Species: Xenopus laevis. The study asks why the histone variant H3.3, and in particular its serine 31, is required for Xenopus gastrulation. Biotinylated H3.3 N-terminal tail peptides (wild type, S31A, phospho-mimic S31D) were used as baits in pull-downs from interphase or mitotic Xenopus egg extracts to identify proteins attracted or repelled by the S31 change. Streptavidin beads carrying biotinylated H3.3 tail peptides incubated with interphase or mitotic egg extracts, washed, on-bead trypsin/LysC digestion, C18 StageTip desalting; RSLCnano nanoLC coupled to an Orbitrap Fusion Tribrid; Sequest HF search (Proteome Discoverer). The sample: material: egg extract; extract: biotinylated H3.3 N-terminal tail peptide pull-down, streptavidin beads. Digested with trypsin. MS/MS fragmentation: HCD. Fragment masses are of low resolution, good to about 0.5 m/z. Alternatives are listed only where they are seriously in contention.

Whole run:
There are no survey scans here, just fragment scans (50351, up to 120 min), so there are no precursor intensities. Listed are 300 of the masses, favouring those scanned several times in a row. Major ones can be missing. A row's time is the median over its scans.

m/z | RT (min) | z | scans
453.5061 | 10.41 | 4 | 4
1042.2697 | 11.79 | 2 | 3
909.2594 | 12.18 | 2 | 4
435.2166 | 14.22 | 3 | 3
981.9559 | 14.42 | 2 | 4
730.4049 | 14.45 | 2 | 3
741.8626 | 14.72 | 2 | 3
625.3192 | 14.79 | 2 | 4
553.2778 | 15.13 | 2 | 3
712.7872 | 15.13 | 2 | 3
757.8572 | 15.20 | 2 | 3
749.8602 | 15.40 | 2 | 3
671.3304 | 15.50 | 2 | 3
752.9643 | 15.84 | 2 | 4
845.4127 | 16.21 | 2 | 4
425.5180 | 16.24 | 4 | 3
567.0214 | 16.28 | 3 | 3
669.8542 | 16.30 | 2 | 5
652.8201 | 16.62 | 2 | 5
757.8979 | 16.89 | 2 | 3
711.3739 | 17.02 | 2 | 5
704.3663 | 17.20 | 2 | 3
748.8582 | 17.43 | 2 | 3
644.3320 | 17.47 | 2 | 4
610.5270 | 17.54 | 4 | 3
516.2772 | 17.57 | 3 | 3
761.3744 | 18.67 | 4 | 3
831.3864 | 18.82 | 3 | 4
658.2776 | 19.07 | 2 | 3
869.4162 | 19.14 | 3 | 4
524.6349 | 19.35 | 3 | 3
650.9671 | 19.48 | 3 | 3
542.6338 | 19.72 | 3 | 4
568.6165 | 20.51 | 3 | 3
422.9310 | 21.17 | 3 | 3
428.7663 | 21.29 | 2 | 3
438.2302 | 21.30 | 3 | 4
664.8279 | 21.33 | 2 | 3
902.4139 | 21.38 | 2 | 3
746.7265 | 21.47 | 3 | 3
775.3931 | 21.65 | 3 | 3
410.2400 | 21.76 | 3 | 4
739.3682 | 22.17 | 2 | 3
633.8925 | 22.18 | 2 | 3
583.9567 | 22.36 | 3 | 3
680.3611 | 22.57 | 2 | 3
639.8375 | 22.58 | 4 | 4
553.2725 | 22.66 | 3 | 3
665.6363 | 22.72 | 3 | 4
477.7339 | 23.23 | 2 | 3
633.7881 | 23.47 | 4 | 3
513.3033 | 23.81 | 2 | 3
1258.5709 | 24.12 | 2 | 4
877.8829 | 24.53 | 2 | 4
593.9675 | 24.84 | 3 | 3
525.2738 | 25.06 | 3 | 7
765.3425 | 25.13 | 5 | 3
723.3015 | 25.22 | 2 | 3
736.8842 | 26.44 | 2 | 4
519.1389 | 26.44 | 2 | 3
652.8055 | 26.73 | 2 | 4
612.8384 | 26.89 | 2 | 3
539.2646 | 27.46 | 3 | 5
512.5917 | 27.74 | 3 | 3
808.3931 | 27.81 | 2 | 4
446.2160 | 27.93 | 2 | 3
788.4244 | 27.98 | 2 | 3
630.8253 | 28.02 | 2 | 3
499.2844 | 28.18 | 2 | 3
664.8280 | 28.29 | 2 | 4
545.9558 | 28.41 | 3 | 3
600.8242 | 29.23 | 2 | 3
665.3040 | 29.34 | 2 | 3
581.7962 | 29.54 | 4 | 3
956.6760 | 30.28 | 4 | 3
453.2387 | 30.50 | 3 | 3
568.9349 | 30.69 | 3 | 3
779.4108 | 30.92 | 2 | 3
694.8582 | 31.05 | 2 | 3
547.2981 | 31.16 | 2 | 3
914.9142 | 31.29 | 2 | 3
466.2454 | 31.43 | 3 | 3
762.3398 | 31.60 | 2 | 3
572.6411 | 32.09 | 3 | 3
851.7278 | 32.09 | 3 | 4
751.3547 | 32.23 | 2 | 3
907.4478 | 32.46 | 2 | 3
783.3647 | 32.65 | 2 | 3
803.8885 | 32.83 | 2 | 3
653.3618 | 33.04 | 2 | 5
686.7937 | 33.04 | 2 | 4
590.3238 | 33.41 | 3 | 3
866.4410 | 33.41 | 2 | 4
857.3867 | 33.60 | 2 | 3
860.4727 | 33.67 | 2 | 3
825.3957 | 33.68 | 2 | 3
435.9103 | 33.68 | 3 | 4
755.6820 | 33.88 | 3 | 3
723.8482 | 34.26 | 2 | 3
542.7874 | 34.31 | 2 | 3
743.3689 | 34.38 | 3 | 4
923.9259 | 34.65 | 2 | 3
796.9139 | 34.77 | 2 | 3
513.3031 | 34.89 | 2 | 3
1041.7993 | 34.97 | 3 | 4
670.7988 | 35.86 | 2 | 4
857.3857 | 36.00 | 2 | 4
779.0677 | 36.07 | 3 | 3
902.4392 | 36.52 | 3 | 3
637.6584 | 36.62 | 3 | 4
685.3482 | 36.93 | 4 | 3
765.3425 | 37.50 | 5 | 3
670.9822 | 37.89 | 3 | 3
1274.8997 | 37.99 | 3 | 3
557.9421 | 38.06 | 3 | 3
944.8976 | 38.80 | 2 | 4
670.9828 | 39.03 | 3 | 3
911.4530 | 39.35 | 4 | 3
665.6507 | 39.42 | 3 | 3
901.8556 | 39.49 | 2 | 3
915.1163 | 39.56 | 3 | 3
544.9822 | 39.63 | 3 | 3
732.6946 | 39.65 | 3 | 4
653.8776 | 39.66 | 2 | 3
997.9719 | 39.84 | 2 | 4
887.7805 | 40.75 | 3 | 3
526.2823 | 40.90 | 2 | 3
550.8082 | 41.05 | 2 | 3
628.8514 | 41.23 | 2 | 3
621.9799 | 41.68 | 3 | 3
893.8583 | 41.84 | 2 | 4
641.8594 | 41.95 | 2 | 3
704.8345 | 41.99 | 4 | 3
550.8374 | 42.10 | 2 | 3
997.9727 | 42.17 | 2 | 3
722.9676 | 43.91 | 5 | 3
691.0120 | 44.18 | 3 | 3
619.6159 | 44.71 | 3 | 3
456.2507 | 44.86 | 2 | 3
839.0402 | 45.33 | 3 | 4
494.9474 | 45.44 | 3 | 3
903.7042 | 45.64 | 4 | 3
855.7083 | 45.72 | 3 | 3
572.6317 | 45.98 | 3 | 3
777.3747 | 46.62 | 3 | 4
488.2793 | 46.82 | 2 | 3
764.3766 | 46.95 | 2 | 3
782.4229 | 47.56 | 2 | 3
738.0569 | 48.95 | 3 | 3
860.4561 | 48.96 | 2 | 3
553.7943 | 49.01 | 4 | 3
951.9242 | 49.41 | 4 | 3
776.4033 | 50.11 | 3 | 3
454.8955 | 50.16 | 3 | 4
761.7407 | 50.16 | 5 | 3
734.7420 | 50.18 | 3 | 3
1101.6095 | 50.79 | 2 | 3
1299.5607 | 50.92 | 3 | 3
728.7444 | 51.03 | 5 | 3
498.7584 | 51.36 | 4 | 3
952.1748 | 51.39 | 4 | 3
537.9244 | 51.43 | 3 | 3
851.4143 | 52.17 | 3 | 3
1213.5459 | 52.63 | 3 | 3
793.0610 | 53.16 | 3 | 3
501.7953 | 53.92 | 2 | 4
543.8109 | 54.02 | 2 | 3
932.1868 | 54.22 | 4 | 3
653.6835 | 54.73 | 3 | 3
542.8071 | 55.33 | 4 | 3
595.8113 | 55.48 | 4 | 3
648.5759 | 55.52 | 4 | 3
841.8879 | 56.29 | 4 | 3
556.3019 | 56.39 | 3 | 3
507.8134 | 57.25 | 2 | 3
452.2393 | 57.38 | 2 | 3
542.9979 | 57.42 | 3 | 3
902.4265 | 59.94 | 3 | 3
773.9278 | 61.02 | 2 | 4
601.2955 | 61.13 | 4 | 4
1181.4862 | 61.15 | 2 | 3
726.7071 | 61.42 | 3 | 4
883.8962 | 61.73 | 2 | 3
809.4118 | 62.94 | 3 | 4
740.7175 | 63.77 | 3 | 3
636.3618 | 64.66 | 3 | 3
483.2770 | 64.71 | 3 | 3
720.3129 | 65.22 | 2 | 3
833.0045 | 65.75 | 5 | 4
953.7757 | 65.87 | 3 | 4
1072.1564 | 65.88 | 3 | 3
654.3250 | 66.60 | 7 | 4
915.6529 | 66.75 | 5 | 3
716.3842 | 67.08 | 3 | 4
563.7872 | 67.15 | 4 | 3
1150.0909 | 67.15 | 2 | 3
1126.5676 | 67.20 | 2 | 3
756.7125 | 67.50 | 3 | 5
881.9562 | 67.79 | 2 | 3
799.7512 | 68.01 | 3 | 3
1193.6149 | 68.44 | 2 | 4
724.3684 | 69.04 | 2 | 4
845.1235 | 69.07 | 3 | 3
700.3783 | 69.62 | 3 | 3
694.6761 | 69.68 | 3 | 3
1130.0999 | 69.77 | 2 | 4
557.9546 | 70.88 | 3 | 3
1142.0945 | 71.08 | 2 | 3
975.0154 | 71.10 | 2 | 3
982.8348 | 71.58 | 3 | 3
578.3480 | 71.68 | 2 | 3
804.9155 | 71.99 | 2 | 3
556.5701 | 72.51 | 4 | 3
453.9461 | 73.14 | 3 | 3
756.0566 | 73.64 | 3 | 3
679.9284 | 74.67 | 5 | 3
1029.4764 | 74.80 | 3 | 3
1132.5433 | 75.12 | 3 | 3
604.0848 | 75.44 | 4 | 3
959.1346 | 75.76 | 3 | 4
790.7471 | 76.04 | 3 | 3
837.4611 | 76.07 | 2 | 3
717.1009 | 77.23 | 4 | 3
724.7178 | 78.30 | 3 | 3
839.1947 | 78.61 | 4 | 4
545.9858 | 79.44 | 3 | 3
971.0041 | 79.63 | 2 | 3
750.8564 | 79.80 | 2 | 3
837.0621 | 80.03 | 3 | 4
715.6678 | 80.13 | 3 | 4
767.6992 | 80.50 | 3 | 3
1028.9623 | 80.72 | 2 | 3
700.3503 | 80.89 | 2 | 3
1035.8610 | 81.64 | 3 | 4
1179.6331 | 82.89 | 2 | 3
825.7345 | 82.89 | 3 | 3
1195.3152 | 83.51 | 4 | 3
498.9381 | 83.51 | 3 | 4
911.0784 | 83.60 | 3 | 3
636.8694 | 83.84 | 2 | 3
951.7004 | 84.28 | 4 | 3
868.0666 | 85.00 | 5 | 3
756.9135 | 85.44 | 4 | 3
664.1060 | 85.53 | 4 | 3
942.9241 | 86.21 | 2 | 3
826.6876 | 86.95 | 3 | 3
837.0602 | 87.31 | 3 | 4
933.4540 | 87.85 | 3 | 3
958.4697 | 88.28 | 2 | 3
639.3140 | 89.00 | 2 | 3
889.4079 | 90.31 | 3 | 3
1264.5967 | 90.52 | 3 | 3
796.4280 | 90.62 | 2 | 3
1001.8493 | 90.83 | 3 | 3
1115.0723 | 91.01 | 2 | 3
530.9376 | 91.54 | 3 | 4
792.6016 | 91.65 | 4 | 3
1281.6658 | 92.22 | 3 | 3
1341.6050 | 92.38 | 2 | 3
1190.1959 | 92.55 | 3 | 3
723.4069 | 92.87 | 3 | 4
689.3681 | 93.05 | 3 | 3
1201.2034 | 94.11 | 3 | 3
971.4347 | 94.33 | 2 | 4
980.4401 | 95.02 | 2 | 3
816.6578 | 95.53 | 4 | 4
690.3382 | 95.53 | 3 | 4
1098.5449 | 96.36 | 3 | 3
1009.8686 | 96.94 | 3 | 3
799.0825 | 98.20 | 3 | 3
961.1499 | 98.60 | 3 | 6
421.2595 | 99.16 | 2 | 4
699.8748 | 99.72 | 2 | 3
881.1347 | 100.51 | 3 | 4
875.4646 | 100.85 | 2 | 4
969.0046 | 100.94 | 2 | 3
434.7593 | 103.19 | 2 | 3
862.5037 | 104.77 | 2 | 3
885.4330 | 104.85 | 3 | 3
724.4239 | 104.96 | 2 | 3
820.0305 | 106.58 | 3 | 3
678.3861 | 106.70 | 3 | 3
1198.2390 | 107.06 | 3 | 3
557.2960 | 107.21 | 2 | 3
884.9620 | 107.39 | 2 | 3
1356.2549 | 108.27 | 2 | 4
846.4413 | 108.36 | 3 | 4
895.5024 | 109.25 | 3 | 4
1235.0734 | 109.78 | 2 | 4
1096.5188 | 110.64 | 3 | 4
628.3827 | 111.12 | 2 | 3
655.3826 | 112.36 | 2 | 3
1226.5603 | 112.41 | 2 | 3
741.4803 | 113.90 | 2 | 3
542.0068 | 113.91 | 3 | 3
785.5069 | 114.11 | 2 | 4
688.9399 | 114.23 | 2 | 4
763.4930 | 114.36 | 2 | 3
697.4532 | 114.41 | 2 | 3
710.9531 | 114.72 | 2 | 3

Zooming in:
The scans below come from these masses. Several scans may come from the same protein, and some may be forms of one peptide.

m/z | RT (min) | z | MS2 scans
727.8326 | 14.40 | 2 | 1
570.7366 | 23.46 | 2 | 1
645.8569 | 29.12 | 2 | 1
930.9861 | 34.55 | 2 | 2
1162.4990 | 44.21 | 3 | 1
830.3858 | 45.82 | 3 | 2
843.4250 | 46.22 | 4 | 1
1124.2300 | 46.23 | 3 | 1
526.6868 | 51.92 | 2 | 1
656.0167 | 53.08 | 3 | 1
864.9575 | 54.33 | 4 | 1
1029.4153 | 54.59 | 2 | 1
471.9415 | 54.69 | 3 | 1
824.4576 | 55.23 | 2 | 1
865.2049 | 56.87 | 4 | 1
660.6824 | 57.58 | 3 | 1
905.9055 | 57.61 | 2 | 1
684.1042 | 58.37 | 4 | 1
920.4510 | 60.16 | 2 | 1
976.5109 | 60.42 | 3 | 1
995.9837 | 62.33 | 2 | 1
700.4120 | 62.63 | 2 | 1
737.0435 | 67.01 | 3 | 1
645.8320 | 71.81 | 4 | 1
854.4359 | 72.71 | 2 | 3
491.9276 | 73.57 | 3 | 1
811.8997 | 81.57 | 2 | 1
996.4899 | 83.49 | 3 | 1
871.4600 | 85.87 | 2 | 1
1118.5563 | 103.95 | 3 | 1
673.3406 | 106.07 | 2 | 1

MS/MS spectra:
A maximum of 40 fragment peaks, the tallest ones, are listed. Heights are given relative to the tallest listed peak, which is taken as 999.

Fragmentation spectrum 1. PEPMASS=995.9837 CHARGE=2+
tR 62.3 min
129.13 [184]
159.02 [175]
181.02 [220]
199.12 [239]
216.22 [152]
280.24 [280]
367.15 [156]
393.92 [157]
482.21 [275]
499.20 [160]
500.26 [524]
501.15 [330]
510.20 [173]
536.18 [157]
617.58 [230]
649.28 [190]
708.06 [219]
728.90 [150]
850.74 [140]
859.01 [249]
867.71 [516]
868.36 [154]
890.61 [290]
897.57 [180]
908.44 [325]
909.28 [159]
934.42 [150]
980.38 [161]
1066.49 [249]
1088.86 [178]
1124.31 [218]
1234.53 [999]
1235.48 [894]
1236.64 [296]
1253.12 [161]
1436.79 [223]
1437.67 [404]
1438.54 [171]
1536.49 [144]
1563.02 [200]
Best hit: SAVPTVSDPASAMQLGQCTK [fairly confident]
From: Talin-1 (XELAEV_18004235mg, A0A974GZT7)
Peaks accounted for: {"y1-H2O": 129.13, "b2": 159.02, "y5": 536.18, "y6": 649.28, "y17++": 867.71, "y8": 908.44, "y8 13C": 909.28, "y10": 1066.49, "y12": 1234.53, "y12 13C": 1235.48, "y14": 1436.79, "b15-H2O": 1437.67, "b15-H2O 13C": 1438.54}

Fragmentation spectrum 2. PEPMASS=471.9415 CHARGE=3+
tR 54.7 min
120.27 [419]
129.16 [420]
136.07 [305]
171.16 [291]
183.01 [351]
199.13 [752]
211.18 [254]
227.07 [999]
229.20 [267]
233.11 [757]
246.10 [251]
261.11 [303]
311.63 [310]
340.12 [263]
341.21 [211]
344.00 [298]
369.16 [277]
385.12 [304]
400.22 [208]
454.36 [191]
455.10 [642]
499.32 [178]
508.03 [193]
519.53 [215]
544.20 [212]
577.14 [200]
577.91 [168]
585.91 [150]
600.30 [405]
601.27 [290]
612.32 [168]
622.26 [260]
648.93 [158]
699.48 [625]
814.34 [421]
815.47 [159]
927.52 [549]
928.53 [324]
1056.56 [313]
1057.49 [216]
Best hit: IFPELDVTVRPK [confident]
From: Ribonuclease (XELAEV_18019079mg, A0A974DEY3)
Peaks accounted for: {"y2-NH3": 227.07, "a2": 233.11, "b2": 261.11, "b3-H2O": 340.12, "y3": 400.22, "y4": 499.32, "b9++": 508.03, "b10++": 585.91, "y5 or b5": 600.30, "y6": 699.48, "b7 or y7": 814.34, "y8": 927.52, "y8 13C": 928.53, "y9": 1056.56, "y9 13C": 1057.49}

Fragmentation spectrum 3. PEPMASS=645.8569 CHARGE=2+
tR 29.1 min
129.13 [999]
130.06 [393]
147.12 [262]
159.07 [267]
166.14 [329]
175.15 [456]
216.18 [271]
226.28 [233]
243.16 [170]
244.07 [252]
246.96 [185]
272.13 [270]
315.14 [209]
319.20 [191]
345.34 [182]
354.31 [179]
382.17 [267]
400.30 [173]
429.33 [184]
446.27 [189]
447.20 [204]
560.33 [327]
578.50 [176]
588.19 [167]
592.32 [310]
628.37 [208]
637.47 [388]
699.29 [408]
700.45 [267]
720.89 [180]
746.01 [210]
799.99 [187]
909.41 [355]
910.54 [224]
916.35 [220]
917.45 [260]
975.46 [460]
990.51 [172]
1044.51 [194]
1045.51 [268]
Best hit: not identified

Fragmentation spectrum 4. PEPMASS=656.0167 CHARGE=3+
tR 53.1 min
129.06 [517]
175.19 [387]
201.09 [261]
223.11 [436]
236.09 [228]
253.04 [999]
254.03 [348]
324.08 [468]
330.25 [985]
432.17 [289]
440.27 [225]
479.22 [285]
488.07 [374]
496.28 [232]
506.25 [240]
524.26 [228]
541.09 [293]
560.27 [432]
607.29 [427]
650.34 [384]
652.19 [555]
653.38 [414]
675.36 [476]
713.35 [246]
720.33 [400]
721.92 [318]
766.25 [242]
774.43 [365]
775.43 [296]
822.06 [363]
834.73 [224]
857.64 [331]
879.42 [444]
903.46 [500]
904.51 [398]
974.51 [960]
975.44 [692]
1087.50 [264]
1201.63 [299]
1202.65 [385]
Best hit: DHASIQINIAEVDKVTGR [confident]
From: Small ribosomal subunit protein eS21 (rps21, Q6AZJ9)
Peaks accounted for: {"y1": 175.19, "b2-NH3": 236.09, "b2": 253.04, "b3": 324.08, "y4": 432.17, "b8++": 440.27, "y9-NH3++ or y9-H2O++": 479.22, "y9++": 488.07, "a5": 496.28, "b5-H2O": 506.25, "b5": 524.26, "y5": 560.27, "precursor-H2O+++": 650.34, "b6": 652.19, "y6": 675.36, "y13-NH3++ or y13-H2O++": 713.35, "y13++": 721.92, "y7": 774.43, "y15++": 822.06, "y16++": 857.64, "b8": 879.42, "y8": 903.46, "y9": 974.51, "y9 13C": 975.44, "y10": 1087.50, "y11": 1201.63}

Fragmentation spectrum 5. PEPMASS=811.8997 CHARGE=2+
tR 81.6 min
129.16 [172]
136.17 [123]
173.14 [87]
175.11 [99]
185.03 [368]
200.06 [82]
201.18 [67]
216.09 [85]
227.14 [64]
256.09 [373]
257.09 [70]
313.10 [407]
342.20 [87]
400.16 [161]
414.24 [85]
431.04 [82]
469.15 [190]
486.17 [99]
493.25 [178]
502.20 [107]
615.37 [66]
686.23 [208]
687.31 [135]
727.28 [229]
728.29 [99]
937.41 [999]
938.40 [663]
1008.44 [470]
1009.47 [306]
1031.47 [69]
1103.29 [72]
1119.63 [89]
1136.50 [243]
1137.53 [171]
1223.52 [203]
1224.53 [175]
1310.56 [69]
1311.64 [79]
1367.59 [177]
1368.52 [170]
Best hit: [Acetyl]-AAAGSSQAPISFGFNR [confident]
From: G-patch domain and KOW motifs-containing protein (gpkow, Q6NU07)
Peaks accounted for: {"y1": 175.11, "b2": 185.03, "b3": 256.09, "b4": 313.10, "b5": 400.16, "b6-H2O": 469.15, "y4": 493.25, "b7": 615.37, "b8": 686.23, "y6": 727.28, "y6 13C": 728.29, "y8": 937.41, "y8 13C": 938.40, "y9": 1008.44, "y9 13C": 1009.47, "y10": 1136.50, "y10 13C": 1137.53, "y11": 1223.52, "y11 13C": 1224.53, "y12": 1310.56, "y13": 1367.59, "y13 13C": 1368.52}

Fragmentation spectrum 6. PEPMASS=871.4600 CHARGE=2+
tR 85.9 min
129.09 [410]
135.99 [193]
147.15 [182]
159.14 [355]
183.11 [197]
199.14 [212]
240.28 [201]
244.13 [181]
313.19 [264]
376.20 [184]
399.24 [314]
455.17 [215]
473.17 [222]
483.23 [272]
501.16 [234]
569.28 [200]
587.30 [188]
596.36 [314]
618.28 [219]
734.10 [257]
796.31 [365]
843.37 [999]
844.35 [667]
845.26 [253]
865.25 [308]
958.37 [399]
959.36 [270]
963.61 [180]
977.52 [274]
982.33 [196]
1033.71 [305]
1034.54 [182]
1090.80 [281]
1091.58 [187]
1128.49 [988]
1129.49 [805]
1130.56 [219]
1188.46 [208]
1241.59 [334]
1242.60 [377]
Best hit: GLGSWLGLDPQLETQK [fairly confident]
From: Synapse-associated protein 1 (syap1.S, Q7ZYD8)
Peaks accounted for: {"y1-H2O": 129.09, "y1": 147.15, "immonium W": 159.14, "y3": 376.20, "a5": 473.17, "b5-H2O": 483.23, "b5": 501.16, "y5": 618.28, "y7": 843.37, "y7 13C": 844.35, "y8": 958.37, "y8 13C": 959.36, "y10": 1128.49, "y10 13C": 1129.49, "y11": 1241.59}

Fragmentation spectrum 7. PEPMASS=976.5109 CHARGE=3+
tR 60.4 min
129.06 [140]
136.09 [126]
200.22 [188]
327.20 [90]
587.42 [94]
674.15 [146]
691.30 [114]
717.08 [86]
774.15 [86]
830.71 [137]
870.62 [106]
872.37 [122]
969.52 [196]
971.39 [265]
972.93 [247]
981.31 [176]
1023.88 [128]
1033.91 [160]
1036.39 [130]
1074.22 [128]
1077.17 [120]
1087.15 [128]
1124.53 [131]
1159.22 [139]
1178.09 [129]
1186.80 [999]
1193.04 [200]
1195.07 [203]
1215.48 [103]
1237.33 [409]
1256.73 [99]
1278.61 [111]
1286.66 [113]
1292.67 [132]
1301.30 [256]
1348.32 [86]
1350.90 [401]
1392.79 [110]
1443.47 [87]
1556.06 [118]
Best hit: QVVQTPNTVLSTPFRTPSQSSEGITPR [fairly confident]
From: Cell division cycle 5-like protein (cdc5l.L, A1A5J6)
Peaks accounted for: {"a2": 200.22, "b3": 327.20, "y15++": 830.71, "y18++": 981.31, "y22++": 1186.80, "b22++": 1193.04, "y23++": 1237.33, "b24++": 1278.61, "y24++": 1301.30, "y25++": 1350.90}

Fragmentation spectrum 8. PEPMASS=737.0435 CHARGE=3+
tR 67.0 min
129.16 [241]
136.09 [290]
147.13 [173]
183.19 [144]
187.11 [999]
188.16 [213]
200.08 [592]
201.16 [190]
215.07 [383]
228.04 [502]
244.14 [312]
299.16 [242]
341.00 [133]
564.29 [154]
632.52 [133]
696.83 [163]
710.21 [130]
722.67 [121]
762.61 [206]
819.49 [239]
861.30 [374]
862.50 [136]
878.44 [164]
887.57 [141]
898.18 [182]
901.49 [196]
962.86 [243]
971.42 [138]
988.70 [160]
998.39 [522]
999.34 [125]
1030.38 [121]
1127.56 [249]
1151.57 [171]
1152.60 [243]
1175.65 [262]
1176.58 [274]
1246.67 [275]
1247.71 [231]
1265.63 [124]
Best hit: TLAESALQMLYTSKEAGGNPK [confident]
From: Talin-1 (XELAEV_18004235mg, A0A974GZT7)
Peaks accounted for: {"y1-H2O": 129.16, "immonium Y": 136.09, "y1": 147.13, "a2": 187.11, "b2": 215.07, "y2": 244.14, "y14++": 762.61, "y9": 887.57, "y17++ or b17++": 898.18, "y18++": 962.86, "y10-NH3": 971.42, "y19++": 998.39, "y11": 1151.57, "y12-H2O": 1246.67, "y12-H2O 13C": 1247.71}

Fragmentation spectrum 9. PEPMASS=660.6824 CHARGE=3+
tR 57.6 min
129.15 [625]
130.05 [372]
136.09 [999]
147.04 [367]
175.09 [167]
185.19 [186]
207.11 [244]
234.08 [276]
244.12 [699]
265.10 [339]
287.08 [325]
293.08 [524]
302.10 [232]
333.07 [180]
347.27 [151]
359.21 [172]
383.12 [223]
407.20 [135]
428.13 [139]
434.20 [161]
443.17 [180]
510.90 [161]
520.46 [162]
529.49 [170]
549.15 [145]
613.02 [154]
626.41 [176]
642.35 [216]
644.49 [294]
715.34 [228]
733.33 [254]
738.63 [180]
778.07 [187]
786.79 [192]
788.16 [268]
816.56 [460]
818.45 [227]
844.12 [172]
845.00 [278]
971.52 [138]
Best hit: YELVTSPKEEAWITVSK [confident]
From: Cytochrome P450 family 20 subfamily A member 1 L homeolog (cyp20a1.L, Q7ZXU7)
Peaks accounted for: {"y1-H2O": 129.15, "immonium Y": 136.09, "y1": 147.04, "y2": 234.08, "a2": 265.10, "b2": 293.08, "y3": 333.07, "y4": 434.20, "y11++": 644.49, "y6-H2O": 715.34, "y6": 733.33, "y13++": 738.63, "y14++": 788.16}

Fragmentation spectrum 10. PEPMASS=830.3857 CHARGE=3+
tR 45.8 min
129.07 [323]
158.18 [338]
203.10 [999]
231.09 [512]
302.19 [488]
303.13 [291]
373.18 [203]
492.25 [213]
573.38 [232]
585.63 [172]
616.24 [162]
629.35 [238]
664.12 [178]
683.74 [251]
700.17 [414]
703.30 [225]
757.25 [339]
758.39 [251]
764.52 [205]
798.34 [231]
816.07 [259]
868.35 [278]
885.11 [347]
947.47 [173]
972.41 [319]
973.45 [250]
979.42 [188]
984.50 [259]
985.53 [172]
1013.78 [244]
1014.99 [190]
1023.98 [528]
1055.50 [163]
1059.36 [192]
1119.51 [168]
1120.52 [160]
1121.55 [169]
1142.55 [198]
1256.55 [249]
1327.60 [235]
Best hit: MVAAATSNLCEAANSAVQGHASEEK [confident]
From: Talin-1 (XELAEV_18004235mg, A0A974GZT7)
Peaks accounted for: {"y1-H2O": 129.07, "a2": 203.10, "b2": 231.09, "b3": 302.19, "b4": 373.18, "y4": 492.25, "y13++": 664.12, "y6 or y14++": 700.17, "y7": 757.25, "y15++": 764.52, "y16++": 816.07, "y8-NH3": 868.35, "y9": 984.50, "y9 13C": 985.53, "y10": 1055.50, "y21++": 1059.36, "y11": 1142.55, "y12": 1256.55, "y13": 1327.60}

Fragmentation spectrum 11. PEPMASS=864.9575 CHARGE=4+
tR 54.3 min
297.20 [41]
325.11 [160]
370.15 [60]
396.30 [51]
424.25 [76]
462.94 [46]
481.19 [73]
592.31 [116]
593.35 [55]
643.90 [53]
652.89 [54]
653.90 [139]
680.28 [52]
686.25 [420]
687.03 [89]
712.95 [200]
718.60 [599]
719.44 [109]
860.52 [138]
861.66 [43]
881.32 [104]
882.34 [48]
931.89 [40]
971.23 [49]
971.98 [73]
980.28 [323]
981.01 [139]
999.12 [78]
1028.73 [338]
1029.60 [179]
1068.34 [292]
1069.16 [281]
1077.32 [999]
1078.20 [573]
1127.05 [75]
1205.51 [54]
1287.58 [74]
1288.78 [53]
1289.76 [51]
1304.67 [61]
Best hit: QSGPQSQPAPLNVPPPAAPVLGTVNDENRRPPR [fairly confident]
From: Protein LSM14 homolog B-B (lsm14b-b, Q498K9)
Peaks accounted for: {"b4": 370.15, "y7++": 462.94, "b5-NH3": 481.19, "y18+++": 653.90, "y19+++": 686.25, "y20+++": 718.60, "b9": 881.32, "b9 13C": 882.34, "y17++": 931.89, "y18++": 980.28, "y19++": 1028.73, "y20-H2O++ or y20-NH3++": 1068.34, "y20++": 1077.32, "y21++": 1127.05, "b12": 1205.51, "b13-NH3": 1287.58, "b13": 1304.67}

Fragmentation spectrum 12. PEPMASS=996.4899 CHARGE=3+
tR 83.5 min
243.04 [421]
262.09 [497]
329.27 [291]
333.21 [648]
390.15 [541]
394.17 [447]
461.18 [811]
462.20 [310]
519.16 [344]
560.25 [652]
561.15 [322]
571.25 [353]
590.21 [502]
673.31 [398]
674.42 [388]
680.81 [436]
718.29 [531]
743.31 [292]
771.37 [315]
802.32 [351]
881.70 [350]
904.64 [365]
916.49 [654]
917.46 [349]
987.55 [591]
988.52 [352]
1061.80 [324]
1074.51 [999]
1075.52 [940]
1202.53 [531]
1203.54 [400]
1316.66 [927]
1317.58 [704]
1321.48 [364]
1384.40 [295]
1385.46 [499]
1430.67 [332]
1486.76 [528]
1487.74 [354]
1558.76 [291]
Best hit: NFQEAQSQLNQAAAGLNQSANELVQASR [confident]
From: Talin-1 (XELAEV_18004235mg, A0A974GZT7)
Peaks accounted for: {"y2 or b2": 262.09, "y3": 333.21, "b3": 390.15, "y4": 461.18, "y4 13C": 462.20, "b4": 519.16, "y5": 560.25, "y5 13C": 561.15, "b5": 590.21, "y6": 673.31, "b6": 718.29, "y7": 802.32, "y8": 916.49, "y8 13C": 917.46, "y9": 987.55, "y9 13C": 988.52, "y10": 1074.51, "y11": 1202.53, "y11 13C": 1203.54, "y12": 1316.66, "y12 13C": 1317.58, "b13": 1430.67, "y14": 1486.76, "y14 13C": 1487.74, "b15": 1558.76}

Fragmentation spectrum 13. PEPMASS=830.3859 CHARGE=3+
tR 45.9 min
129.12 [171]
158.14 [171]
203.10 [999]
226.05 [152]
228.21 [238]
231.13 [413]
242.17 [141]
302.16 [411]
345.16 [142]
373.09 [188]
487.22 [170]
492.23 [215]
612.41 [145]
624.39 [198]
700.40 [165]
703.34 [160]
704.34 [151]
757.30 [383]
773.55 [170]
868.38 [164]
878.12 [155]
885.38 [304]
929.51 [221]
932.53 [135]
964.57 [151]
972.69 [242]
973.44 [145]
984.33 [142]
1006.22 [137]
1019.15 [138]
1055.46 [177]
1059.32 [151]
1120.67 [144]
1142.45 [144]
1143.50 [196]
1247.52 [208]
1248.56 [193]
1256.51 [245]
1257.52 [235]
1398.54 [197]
The same precursor as scan 10 and at about the same time. Shared peaks include scan 10's b4, y4, y7, y9, y10, y11, y12 and y21++.
Best hit: MVAAATSNLCEAANSAVQGHASEEK [confident]
From: Talin-1 (XELAEV_18004235mg, A0A974GZT7)
Peaks accounted for: {"y1-H2O": 129.12, "a2": 203.10, "b2": 231.13, "b3": 302.16, "a4": 345.16, "b4": 373.09, "y4": 492.23, "y7": 757.30, "y8-NH3": 868.38, "y8": 885.38, "y18++": 929.51, "y9": 984.33, "y10": 1055.46, "y21++": 1059.32, "y11": 1142.45, "y12": 1256.51, "y12 13C": 1257.52, "y14": 1398.54}

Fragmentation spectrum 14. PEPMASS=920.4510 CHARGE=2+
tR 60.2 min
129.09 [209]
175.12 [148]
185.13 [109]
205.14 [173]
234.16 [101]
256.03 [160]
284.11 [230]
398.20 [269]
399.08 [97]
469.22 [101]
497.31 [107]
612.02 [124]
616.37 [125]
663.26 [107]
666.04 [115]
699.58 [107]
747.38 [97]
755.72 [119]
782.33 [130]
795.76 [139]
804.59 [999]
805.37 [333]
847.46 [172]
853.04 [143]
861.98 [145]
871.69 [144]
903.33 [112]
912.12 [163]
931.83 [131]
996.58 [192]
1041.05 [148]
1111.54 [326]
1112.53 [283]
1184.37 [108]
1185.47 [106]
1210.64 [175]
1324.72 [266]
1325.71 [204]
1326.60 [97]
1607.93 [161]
Best hit: TMPWNVDTLSKEGFSK [confident]
From: Hsp90 co-chaperone Cdc37 (cdc37.S, Q8AVN8)
Peaks accounted for: {"y1-H2O": 129.09, "a2": 205.14, "y2": 234.16, "y7": 782.33, "y14++": 804.59, "b15++": 847.46, "y9": 996.58, "y10": 1111.54, "y10 13C": 1112.53, "y11": 1210.64, "y12": 1324.72, "y12 13C": 1325.71, "y14": 1607.93}

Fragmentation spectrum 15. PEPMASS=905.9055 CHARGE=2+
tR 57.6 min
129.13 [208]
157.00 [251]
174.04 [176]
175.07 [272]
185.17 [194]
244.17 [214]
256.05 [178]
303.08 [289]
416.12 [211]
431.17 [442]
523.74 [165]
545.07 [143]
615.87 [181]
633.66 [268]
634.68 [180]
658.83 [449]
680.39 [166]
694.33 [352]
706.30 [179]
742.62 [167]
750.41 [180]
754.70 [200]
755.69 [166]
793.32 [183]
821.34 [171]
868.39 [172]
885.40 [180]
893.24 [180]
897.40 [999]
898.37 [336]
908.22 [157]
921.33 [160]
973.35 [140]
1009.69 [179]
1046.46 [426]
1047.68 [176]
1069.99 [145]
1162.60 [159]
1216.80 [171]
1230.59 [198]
Best hit: [Acetyl]-MELEEFERNNSQSR [leaning]
From: Ribonuclease (XELAEV_18019079mg, A0A974DEY3), if the peptide is right
Peaks accounted for: {"y1-H2O": 157.00, "b1": 174.04, "y1": 175.07, "y2-H2O": 244.17, "b2": 303.08, "b3": 416.12, "y7++": 431.17, "b4": 545.07, "y10++": 633.66, "b10-H2O++": 658.83, "a6": 793.32, "b6": 821.34, "y8-NH3": 973.35}

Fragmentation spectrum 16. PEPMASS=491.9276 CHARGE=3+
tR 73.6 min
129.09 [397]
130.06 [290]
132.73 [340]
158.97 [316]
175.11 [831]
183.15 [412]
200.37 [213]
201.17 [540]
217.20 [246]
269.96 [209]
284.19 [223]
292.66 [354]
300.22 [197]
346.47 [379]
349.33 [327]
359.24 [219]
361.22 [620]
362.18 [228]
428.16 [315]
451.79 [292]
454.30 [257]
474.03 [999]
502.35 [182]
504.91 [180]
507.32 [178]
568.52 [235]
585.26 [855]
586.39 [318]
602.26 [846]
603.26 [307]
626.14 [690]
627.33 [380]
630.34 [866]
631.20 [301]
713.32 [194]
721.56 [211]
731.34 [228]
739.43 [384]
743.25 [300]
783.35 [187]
Best hit: KDAISDLEQLWR [confident]
From: Signal recognition particle subunit SRP72 (srp72.S, Q6GNA6)
Peaks accounted for: {"immonium W": 158.97, "y1": 175.11, "y2": 361.22, "b4": 428.16, "y3": 474.03, "y4": 602.26, "y4 13C": 603.26, "b6": 630.34, "b6 13C": 631.20, "y5-H2O": 713.32, "y5": 731.34, "b7": 743.25}

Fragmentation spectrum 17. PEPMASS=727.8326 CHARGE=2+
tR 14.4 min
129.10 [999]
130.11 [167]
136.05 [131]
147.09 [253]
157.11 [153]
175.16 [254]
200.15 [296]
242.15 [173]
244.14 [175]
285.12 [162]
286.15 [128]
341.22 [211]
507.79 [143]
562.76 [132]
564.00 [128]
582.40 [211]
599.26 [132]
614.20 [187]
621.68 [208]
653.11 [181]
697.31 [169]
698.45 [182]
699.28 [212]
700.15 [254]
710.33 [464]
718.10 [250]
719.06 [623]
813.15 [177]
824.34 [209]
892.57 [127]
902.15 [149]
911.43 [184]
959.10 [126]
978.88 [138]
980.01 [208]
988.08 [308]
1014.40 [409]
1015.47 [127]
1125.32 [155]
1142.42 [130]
Best hit: AGALQCSPNDSYTK [confident]
From: Talin-1 (XELAEV_18004235mg, A0A974GZT7)
Peaks accounted for: {"b2": 129.10, "immonium Y": 136.05, "y1": 147.09, "b3": 200.15, "a4": 285.12, "y9++": 507.79, "y10-H2O++": 562.76, "b7-NH3": 614.20, "b8-H2O or y6-NH3": 710.33, "precursor-H2O++": 719.06, "y7": 824.34, "y8": 911.43, "y9": 1014.40, "y9 13C": 1015.47, "y10": 1142.42}

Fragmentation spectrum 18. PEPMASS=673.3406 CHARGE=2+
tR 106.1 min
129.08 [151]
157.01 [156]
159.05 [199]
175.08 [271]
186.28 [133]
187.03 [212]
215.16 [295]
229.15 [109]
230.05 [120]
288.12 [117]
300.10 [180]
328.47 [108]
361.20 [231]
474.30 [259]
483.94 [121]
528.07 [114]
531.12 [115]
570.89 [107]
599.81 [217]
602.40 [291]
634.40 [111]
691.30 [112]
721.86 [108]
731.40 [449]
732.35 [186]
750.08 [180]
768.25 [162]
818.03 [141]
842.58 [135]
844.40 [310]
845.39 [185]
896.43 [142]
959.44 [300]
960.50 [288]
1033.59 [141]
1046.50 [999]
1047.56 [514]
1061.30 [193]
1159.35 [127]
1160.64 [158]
Compared with scan 16, this peptide measures about 128.09 Da lighter. Shared peaks include that scan's y1, y2, y3, y4 and y5. Shifted by that mass: that scan's b4 to 300.10 (b3 here).
Best hit: DAISDLEQLWR [confident]
From: Signal recognition particle subunit SRP72 (srp72.S, Q6GNA6)
Peaks accounted for: {"y1-H2O": 157.01, "y1": 175.08, "b2": 187.03, "b3": 300.10, "y2": 361.20, "y3": 474.30, "y4": 602.40, "y5": 731.40, "y5 13C": 732.35, "y6": 844.40, "y6 13C": 845.39, "y7": 959.44, "y8": 1046.50, "y8 13C": 1047.56}

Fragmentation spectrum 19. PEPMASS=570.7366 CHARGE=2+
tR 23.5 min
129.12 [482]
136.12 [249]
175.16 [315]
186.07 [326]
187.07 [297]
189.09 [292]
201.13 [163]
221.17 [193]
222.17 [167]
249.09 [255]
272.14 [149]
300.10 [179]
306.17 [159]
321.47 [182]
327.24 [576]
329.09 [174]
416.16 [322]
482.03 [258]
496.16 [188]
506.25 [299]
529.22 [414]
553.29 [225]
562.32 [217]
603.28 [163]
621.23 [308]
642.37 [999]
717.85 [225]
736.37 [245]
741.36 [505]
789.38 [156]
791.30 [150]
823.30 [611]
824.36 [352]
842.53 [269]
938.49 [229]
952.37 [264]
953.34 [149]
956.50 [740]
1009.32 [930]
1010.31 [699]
Best hit: MGESDDSIMR [confident]
From: Small ribosomal subunit protein eS21 (rps21, Q6AZJ9)
Peaks accounted for: {"y1": 175.16, "b2": 189.09, "b3-H2O": 300.10, "y2": 306.17, "y9-H2O++": 496.16, "y4": 506.25, "y5-H2O": 603.28, "y5": 621.23, "y6": 736.37, "y7": 823.30, "y7 13C": 824.36, "y8": 952.37, "y8 13C": 953.34, "y9": 1009.32, "y9 13C": 1010.31}

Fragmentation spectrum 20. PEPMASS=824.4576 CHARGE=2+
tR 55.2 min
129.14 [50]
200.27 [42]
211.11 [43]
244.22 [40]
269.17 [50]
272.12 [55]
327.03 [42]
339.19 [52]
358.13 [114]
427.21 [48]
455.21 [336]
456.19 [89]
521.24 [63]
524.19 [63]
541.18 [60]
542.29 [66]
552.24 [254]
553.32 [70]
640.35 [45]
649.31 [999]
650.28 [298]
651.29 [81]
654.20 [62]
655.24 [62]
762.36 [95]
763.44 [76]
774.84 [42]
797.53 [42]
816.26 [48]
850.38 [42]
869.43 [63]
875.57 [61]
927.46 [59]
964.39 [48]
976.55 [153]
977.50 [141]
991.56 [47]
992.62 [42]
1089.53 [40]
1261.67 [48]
Best hit: AGTGTGNITLLPPPPGGK [confident]
From: Adaptin ear-binding coat-associated protein 1 (necap1.S, A0A8J0TDM4)
Peaks accounted for: {"y3-NH3": 244.22, "b4-H2O": 269.17, "y4": 358.13, "b6-H2O": 427.21, "y5": 455.21, "y5 13C": 456.19, "b7-H2O": 541.18, "b7-NH3": 542.29, "y6": 552.24, "y6 13C": 553.32, "y7": 649.31, "y7 13C": 650.28, "b8-H2O": 654.20, "y8": 762.36, "b10-NH3": 869.43, "y9": 875.57, "y10": 976.55, "y11": 1089.53}

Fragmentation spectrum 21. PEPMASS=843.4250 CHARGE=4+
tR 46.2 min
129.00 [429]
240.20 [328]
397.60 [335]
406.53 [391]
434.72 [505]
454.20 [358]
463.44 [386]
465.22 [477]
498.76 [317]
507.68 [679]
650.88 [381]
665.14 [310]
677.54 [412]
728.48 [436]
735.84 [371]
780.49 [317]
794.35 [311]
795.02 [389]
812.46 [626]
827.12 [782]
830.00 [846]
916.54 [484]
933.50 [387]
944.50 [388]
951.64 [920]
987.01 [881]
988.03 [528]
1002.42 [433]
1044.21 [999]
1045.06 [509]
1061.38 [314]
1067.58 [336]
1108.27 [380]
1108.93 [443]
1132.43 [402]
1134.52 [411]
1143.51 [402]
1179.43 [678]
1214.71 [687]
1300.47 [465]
Best hit: QAAASATQTIAAAQNAASSNKNPAAQQQLVQSCK [fairly confident]
From: Talin-1 (XELAEV_18004235mg, A0A974GZT7)
Peaks accounted for: {"y1-H2O": 129.00, "y4": 465.22, "y12++": 650.88, "y8": 933.50, "y18++": 951.64, "y19++": 987.01, "y20++": 1044.21, "y9": 1061.38, "y21++": 1108.27, "y10": 1132.43, "y22++": 1143.51, "y23++": 1179.43, "y24++": 1214.71, "y12": 1300.47}

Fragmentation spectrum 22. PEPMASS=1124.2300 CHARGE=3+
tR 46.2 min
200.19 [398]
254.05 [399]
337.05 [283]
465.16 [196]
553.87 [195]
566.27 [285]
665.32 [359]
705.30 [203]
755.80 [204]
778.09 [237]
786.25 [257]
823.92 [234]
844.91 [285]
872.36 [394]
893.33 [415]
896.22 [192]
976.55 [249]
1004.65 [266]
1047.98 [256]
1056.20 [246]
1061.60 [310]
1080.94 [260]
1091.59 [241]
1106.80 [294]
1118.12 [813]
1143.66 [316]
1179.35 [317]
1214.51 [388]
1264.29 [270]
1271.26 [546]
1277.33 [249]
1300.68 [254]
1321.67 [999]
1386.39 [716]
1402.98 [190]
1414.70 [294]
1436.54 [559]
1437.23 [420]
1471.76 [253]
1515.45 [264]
Same neutral mass as scan 21, in a different charge state and at about the same time. Recurring here: scan 21's y4, y9, y12, y22++, y23++ and y24++.
Best hit: QAAASATQTIAAAQNAASSNKNPAAQQQLVQSCK [fairly confident]
From: Talin-1 (XELAEV_18004235mg, A0A974GZT7)
Peaks accounted for: {"b2": 200.19, "b3-NH3": 254.05, "y3": 337.05, "y4": 465.16, "y16++": 872.36, "y9": 1061.60, "precursor-H2O+++": 1118.12, "y22++": 1143.66, "y23++": 1179.35, "y24++": 1214.51, "y25++": 1271.26, "y12": 1300.68, "y26++": 1321.67, "y13": 1414.70, "y28++": 1436.54, "y29++": 1471.76, "y30++": 1515.45}

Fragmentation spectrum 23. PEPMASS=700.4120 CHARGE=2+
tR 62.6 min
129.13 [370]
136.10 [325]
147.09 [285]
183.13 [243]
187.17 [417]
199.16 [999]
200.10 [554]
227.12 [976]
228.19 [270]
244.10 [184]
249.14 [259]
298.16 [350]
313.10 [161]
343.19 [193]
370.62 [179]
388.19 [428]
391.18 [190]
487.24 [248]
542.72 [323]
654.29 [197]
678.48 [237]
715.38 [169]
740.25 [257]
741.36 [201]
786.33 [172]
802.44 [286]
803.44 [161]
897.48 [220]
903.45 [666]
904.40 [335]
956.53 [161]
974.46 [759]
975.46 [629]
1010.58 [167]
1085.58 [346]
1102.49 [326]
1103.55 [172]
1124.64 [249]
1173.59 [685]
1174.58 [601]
Best hit: ILAQATSDLVGAIK [confident]
From: Talin-1 (XELAEV_18004235mg, A0A974GZT7)
Peaks accounted for: {"y1-H2O": 129.13, "y1": 147.09, "a2": 199.16, "b2": 227.12, "b3": 298.16, "y3-H2O": 313.10, "y4": 388.19, "y5": 487.24, "y7": 715.38, "y8": 802.44, "y8 13C": 803.44, "y9": 903.45, "y9 13C": 904.40, "y10-H2O": 956.53, "y10": 974.46, "y11-NH3": 1085.58, "y11": 1102.49, "y11 13C": 1103.55, "y12": 1173.59, "y12 13C": 1174.58}

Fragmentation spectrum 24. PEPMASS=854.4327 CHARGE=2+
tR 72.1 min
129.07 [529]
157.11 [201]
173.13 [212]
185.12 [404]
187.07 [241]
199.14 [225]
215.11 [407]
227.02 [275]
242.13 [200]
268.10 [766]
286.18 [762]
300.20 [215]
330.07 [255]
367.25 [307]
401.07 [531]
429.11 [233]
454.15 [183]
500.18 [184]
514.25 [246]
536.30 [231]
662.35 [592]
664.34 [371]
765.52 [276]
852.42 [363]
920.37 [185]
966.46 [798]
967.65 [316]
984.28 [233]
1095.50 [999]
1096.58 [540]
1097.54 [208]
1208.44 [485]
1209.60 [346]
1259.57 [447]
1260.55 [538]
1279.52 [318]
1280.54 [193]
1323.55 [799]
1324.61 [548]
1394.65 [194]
Best hit: VDVDALENSTGATFIR [confident]
From: Signal recognition particle subunit SRP72 (srp72.S, Q6GNA6)
Peaks accounted for: {"y1-H2O": 157.11, "a2": 187.07, "b2": 215.11, "a3": 286.18, "b4": 429.11, "b5": 500.18, "y4": 536.30, "y6": 664.34, "y7": 765.52, "y8": 852.42, "y9": 966.46, "y9 13C": 967.65, "y10": 1095.50, "y10 13C": 1096.58, "y11": 1208.44, "y11 13C": 1209.60, "y12": 1279.52, "y12 13C": 1280.54, "y13": 1394.65}

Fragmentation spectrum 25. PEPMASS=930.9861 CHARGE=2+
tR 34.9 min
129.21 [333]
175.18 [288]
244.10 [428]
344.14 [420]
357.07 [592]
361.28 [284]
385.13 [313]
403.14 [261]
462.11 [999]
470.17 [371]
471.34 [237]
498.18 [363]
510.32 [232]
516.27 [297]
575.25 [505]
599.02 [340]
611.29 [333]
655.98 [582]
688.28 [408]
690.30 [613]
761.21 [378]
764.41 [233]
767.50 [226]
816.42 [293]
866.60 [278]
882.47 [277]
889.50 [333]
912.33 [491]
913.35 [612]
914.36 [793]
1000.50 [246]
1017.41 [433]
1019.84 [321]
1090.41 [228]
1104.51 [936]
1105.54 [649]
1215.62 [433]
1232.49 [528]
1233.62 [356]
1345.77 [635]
Best hit: TATELLQSQQAGGSQTLK [confident]
From: Septin (septin6.S, A0A8J0TPF8)
Peaks accounted for: {"y3": 361.28, "b4-H2O": 385.13, "b4": 403.14, "b5-H2O": 498.18, "b5": 516.27, "b6-H2O": 611.29, "y7": 690.30, "y8": 761.21, "a8": 816.42, "y9": 889.50, "y10-NH3": 1000.50, "y10": 1017.41, "y11": 1104.51, "y11 13C": 1105.54, "y12": 1232.49, "y12 13C": 1233.62, "y13": 1345.77}

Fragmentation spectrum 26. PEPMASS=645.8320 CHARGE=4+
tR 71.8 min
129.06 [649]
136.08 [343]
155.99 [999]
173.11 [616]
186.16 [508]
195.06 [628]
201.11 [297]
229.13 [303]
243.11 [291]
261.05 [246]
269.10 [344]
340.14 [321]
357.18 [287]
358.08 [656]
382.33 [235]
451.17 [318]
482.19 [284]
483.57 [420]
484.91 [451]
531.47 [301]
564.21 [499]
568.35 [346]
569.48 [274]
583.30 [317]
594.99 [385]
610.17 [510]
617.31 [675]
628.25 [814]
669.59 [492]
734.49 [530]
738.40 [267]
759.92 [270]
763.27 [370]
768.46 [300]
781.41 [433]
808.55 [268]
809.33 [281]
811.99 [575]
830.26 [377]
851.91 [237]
Best hit: not identified

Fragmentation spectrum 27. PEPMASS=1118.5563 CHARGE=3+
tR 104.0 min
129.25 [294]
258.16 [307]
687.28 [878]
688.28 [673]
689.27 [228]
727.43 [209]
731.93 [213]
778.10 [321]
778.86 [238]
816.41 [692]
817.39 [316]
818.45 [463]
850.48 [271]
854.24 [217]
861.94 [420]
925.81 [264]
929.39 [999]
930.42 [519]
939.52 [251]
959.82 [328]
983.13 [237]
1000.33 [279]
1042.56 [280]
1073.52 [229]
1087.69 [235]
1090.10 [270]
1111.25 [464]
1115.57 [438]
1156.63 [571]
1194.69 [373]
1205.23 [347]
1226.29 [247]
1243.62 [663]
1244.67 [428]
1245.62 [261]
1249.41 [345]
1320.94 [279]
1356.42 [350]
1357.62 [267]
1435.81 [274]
Best hit: EGISQEALHTQMQTSVQEISNLIEPMAAAAR [fairly confident]
From: Talin-1 (XELAEV_18004235mg, A0A974GZT7)
Peaks accounted for: {"b5++": 258.16, "y7": 687.28, "b13++": 727.43, "b14++": 778.10, "y8": 816.41, "y8 13C": 817.39, "b16-H2O++": 861.94, "b17-H2O++": 925.81, "y9": 929.39, "y9 13C": 930.42, "y10": 1042.56, "y11": 1156.63, "b11": 1194.69, "y12": 1243.62, "y12 13C": 1244.67}

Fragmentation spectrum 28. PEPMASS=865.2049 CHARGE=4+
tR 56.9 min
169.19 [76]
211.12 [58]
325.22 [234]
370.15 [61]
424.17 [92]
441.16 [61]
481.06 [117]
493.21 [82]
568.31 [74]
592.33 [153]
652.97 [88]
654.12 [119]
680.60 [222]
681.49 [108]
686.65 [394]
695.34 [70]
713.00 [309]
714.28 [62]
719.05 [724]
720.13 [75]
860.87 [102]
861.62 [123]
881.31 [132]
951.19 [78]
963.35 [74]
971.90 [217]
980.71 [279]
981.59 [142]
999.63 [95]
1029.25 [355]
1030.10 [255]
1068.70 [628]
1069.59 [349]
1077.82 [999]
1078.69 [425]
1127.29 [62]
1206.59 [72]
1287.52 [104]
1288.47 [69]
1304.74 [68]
Best hit: QSGPQSQPAPLNVPPPAAPVLGTVNDEN[Deamidated]RRPPR [tentative]; else QSGPQSQPAPLNVPPPAAPVLGTVN[Deamidated]DENRRPPR [doubtful]; else QSGPQSQPAPLNVPPPAAPVLGTVNDENR[Deamidated]RPPR [doubtful]; else QSGPQSQPAPLNVPPPAAPVLGTVNDENRR[Deamidated]PPR [doubtful]
From: Protein LSM14 homolog B-B (lsm14b-b, Q498K9), if the peptide is right
Fragments explained for the leading candidate: {"b4": 370.15, "b9++": 441.16, "b5-NH3": 481.06, "b6-NH3": 568.31, "b13++": 652.97, "y18+++": 654.12, "y19+++": 686.65, "b7-H2O": 695.34, "b7 or y20-H2O+++": 713.00, "y20+++": 719.05, "b9": 881.31, "y18-NH3++ or y18-H2O++": 971.90, "y18++": 980.71, "y19++": 1029.25, "y20-H2O++": 1068.70, "y20++": 1077.82, "y21++": 1127.29, "b13-NH3": 1287.52, "b13-NH3 13C": 1288.47, "b13": 1304.74}

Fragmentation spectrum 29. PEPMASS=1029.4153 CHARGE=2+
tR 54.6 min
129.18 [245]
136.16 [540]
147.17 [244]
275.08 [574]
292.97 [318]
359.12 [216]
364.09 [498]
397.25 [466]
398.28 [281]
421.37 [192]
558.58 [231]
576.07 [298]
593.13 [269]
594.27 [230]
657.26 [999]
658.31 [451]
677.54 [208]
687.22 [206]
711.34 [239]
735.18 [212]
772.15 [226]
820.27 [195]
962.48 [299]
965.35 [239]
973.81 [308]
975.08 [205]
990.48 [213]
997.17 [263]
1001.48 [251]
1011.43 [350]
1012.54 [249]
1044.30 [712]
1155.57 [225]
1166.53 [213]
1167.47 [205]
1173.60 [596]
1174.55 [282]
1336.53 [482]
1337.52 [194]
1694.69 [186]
Best hit: [Acetyl]-SYANDEYEGSQDPYSYK [confident]
From: Eukaryotic translation initiation factor 3 subunit L (EIF3L, A0A974D2F1)
Peaks accounted for: {"y1-H2O": 129.18, "immonium Y": 136.16, "y1": 147.17, "b2-H2O": 275.08, "b2": 292.97, "b3": 364.09, "y3": 397.25, "b5-NH3": 576.07, "b5": 593.13, "y5": 657.26, "y5 13C": 658.31, "y6": 772.15, "y16++": 965.35, "b8-NH3": 997.17, "y9": 1044.30, "y10-H2O": 1155.57, "y10": 1173.60, "y10 13C": 1174.55, "y11": 1336.53, "y11 13C": 1337.52, "y14": 1694.69}

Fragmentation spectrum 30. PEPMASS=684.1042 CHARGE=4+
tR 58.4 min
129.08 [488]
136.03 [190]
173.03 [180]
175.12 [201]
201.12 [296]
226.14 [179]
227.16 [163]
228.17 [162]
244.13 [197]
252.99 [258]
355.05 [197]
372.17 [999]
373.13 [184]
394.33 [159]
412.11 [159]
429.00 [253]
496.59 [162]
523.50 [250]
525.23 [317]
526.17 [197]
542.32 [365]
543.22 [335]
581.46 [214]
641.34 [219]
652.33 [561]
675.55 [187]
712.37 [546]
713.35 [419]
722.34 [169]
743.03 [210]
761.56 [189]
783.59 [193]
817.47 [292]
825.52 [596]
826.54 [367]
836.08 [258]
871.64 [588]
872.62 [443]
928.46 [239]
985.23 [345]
Relative to scan 4, this peptide measures about 767.36 Da heavier. Shared peaks include scan 4's b2 and b6. Shifted by that mass, divided by the ion's charge: that scan's y9++ to 871.64 (y15++ here).
Best hit: DHASIQINIAEVDKVTGRFNSQYK [fairly confident]
From: Small ribosomal subunit protein eS21 (rps21, Q6AZJ9)
Peaks accounted for: {"y1-H2O": 129.08, "immonium Y": 136.03, "b2": 252.99, "b9++": 496.59, "y4": 525.23, "y15+++": 581.46, "b6": 652.33, "y12++": 722.34, "b15++": 817.47, "y14++": 836.08, "y15++": 871.64, "y16++": 928.46, "y17++": 985.23}

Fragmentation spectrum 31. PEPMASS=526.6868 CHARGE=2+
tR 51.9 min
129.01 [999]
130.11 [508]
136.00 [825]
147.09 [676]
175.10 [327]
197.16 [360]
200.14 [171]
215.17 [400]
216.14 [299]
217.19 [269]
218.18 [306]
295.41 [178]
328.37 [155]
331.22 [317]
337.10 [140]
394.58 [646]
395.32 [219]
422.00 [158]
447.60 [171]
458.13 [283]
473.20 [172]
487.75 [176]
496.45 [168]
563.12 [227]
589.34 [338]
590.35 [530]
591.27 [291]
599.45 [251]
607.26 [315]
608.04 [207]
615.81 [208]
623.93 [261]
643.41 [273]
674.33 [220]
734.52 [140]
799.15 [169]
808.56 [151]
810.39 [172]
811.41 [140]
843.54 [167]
Best hit: no reliable match

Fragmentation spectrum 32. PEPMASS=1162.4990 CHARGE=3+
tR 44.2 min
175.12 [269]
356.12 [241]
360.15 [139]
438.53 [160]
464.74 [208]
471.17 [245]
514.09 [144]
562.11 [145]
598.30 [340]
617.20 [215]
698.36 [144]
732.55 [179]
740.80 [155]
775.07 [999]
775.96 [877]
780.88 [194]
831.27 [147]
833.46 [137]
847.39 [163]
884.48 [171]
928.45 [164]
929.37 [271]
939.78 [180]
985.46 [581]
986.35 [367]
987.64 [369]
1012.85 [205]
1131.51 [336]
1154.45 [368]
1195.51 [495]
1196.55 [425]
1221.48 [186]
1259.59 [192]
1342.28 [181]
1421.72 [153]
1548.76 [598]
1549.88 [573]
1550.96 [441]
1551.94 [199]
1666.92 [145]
Best hit: AGEEKTDSGVETQNSDGNPEEDPLGPNTYYDR picked at isotope +1 [tentative]; else AGEEKTDSGVETQN[Deamidated]SDGNPEEDPLGPNTYYDR [doubtful]; else AGEEKTDSGVETQNSDGN[Deamidated]PEEDPLGPNTYYDR [doubtful]; else AGEEKTDSGVETQ[Deamidated]NSDGNPEEDPLGPNTYYDR [doubtful]
From: Protein LSM14 homolog B-B (lsm14b-b, Q498K9), if the peptide is right
Fragments explained for the leading candidate: {"y1": 175.12, "b9++": 438.53, "y7++": 464.74, "y6": 831.27, "y14++": 833.46, "a9": 847.39, "y7": 928.45, "y8": 985.46, "y8 13C": 986.35, "y10": 1195.51, "y10 13C": 1196.55, "y12-H2O": 1421.72}

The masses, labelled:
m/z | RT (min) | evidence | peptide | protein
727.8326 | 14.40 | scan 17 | AGALQCSPNDSYTK | Talin-1 (A0A974GZT7)
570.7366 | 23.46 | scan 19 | MGESDDSIMR | rps21
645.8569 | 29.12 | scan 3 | unknown | -
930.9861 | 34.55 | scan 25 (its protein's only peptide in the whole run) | TATELLQSQQAGGSQTLK | septin6.S (rests on one peptide)
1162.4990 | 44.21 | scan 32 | AGEEKTDSGVETQNSDGNPEEDPLGPNTYYDR picked at isotope +1 (only a guess) | lsm14b-b, if the peptide is right
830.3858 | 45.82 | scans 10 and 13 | MVAAATSNLCEAANSAVQGHASEEK | Talin-1 (A0A974GZT7)
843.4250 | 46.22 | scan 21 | QAAASATQTIAAAQNAASSNKNPAAQQQLVQSCK | Talin-1 (A0A974GZT7)
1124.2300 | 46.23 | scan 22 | QAAASATQTIAAAQNAASSNKNPAAQQQLVQSCK | Talin-1 (A0A974GZT7)
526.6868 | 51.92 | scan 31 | unknown | -
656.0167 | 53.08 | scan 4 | DHASIQINIAEVDKVTGR | rps21
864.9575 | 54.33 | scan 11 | QSGPQSQPAPLNVPPPAAPVLGTVNDENRRPPR | lsm14b-b
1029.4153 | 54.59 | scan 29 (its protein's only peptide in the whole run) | [Acetyl]-SYANDEYEGSQDPYSYK | EIF3L (rests on one peptide)
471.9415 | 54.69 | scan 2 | IFPELDVTVRPK | Ribonuclease (A0A974DEY3)
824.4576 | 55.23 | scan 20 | AGTGTGNITLLPPPPGGK | necap1.S
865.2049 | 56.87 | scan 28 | QSGPQSQPAPLNVPPPAAPVLGTVNDEN[Deamidated]RRPPR (only a guess) | lsm14b-b, if the peptide is right
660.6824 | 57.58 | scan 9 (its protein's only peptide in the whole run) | YELVTSPKEEAWITVSK | cyp20a1.L (rests on one peptide)
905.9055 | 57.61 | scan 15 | [Acetyl]-MELEEFERNNSQSR (uncertain) | Ribonuclease (A0A974DEY3), if the peptide is right
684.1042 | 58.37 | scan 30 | DHASIQINIAEVDKVTGRFNSQYK | rps21
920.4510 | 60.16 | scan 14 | TMPWNVDTLSKEGFSK | cdc37.S
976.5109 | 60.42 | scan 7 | QVVQTPNTVLSTPFRTPSQSSEGITPR | cdc5l.L
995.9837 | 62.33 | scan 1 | SAVPTVSDPASAMQLGQCTK | Talin-1 (A0A974GZT7)
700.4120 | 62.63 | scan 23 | ILAQATSDLVGAIK | Talin-1 (A0A974GZT7)
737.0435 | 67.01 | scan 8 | TLAESALQMLYTSKEAGGNPK | Talin-1 (A0A974GZT7)
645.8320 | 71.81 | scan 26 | unknown | -
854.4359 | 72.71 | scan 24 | VDVDALENSTGATFIR | srp72.S
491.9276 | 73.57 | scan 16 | KDAISDLEQLWR | srp72.S
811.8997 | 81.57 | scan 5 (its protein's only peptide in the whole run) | [Acetyl]-AAAGSSQAPISFGFNR | gpkow (rests on one peptide)
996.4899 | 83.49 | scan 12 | NFQEAQSQLNQAAAGLNQSANELVQASR | Talin-1 (A0A974GZT7)
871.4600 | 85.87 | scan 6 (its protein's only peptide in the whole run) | GLGSWLGLDPQLETQK | syap1.S (rests on one peptide)
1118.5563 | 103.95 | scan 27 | EGISQEALHTQMQTSVQEISNLIEPMAAAAR | Talin-1 (A0A974GZT7)
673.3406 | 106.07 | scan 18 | DAISDLEQLWR | srp72.S

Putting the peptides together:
- Scans 1, 8, 10, 12, 13, 17, 21, 22, 23 and 27: 8 peptides of Talin-1 (XELAEV_18004235mg, A0A974GZT7). These scans cover residues 900-913, 995-1028, 1077-1096, 1305-1332, 1762-1792, 1838-1858, 2005-2018 and 2470-2494 of its 2612 residues.
- Scans 4, 19 and 30: 3 peptides of Small ribosomal subunit protein eS21 (rps21, Q6AZJ9). These scans cover residues 28-51 and 62-71 of its 83 residues.
- Scans 16, 18 and 24: 3 peptides of Signal recognition particle subunit SRP72 (srp72.S, Q6GNA6). These scans cover residues 465-476 and 517-532 of its 673 residues.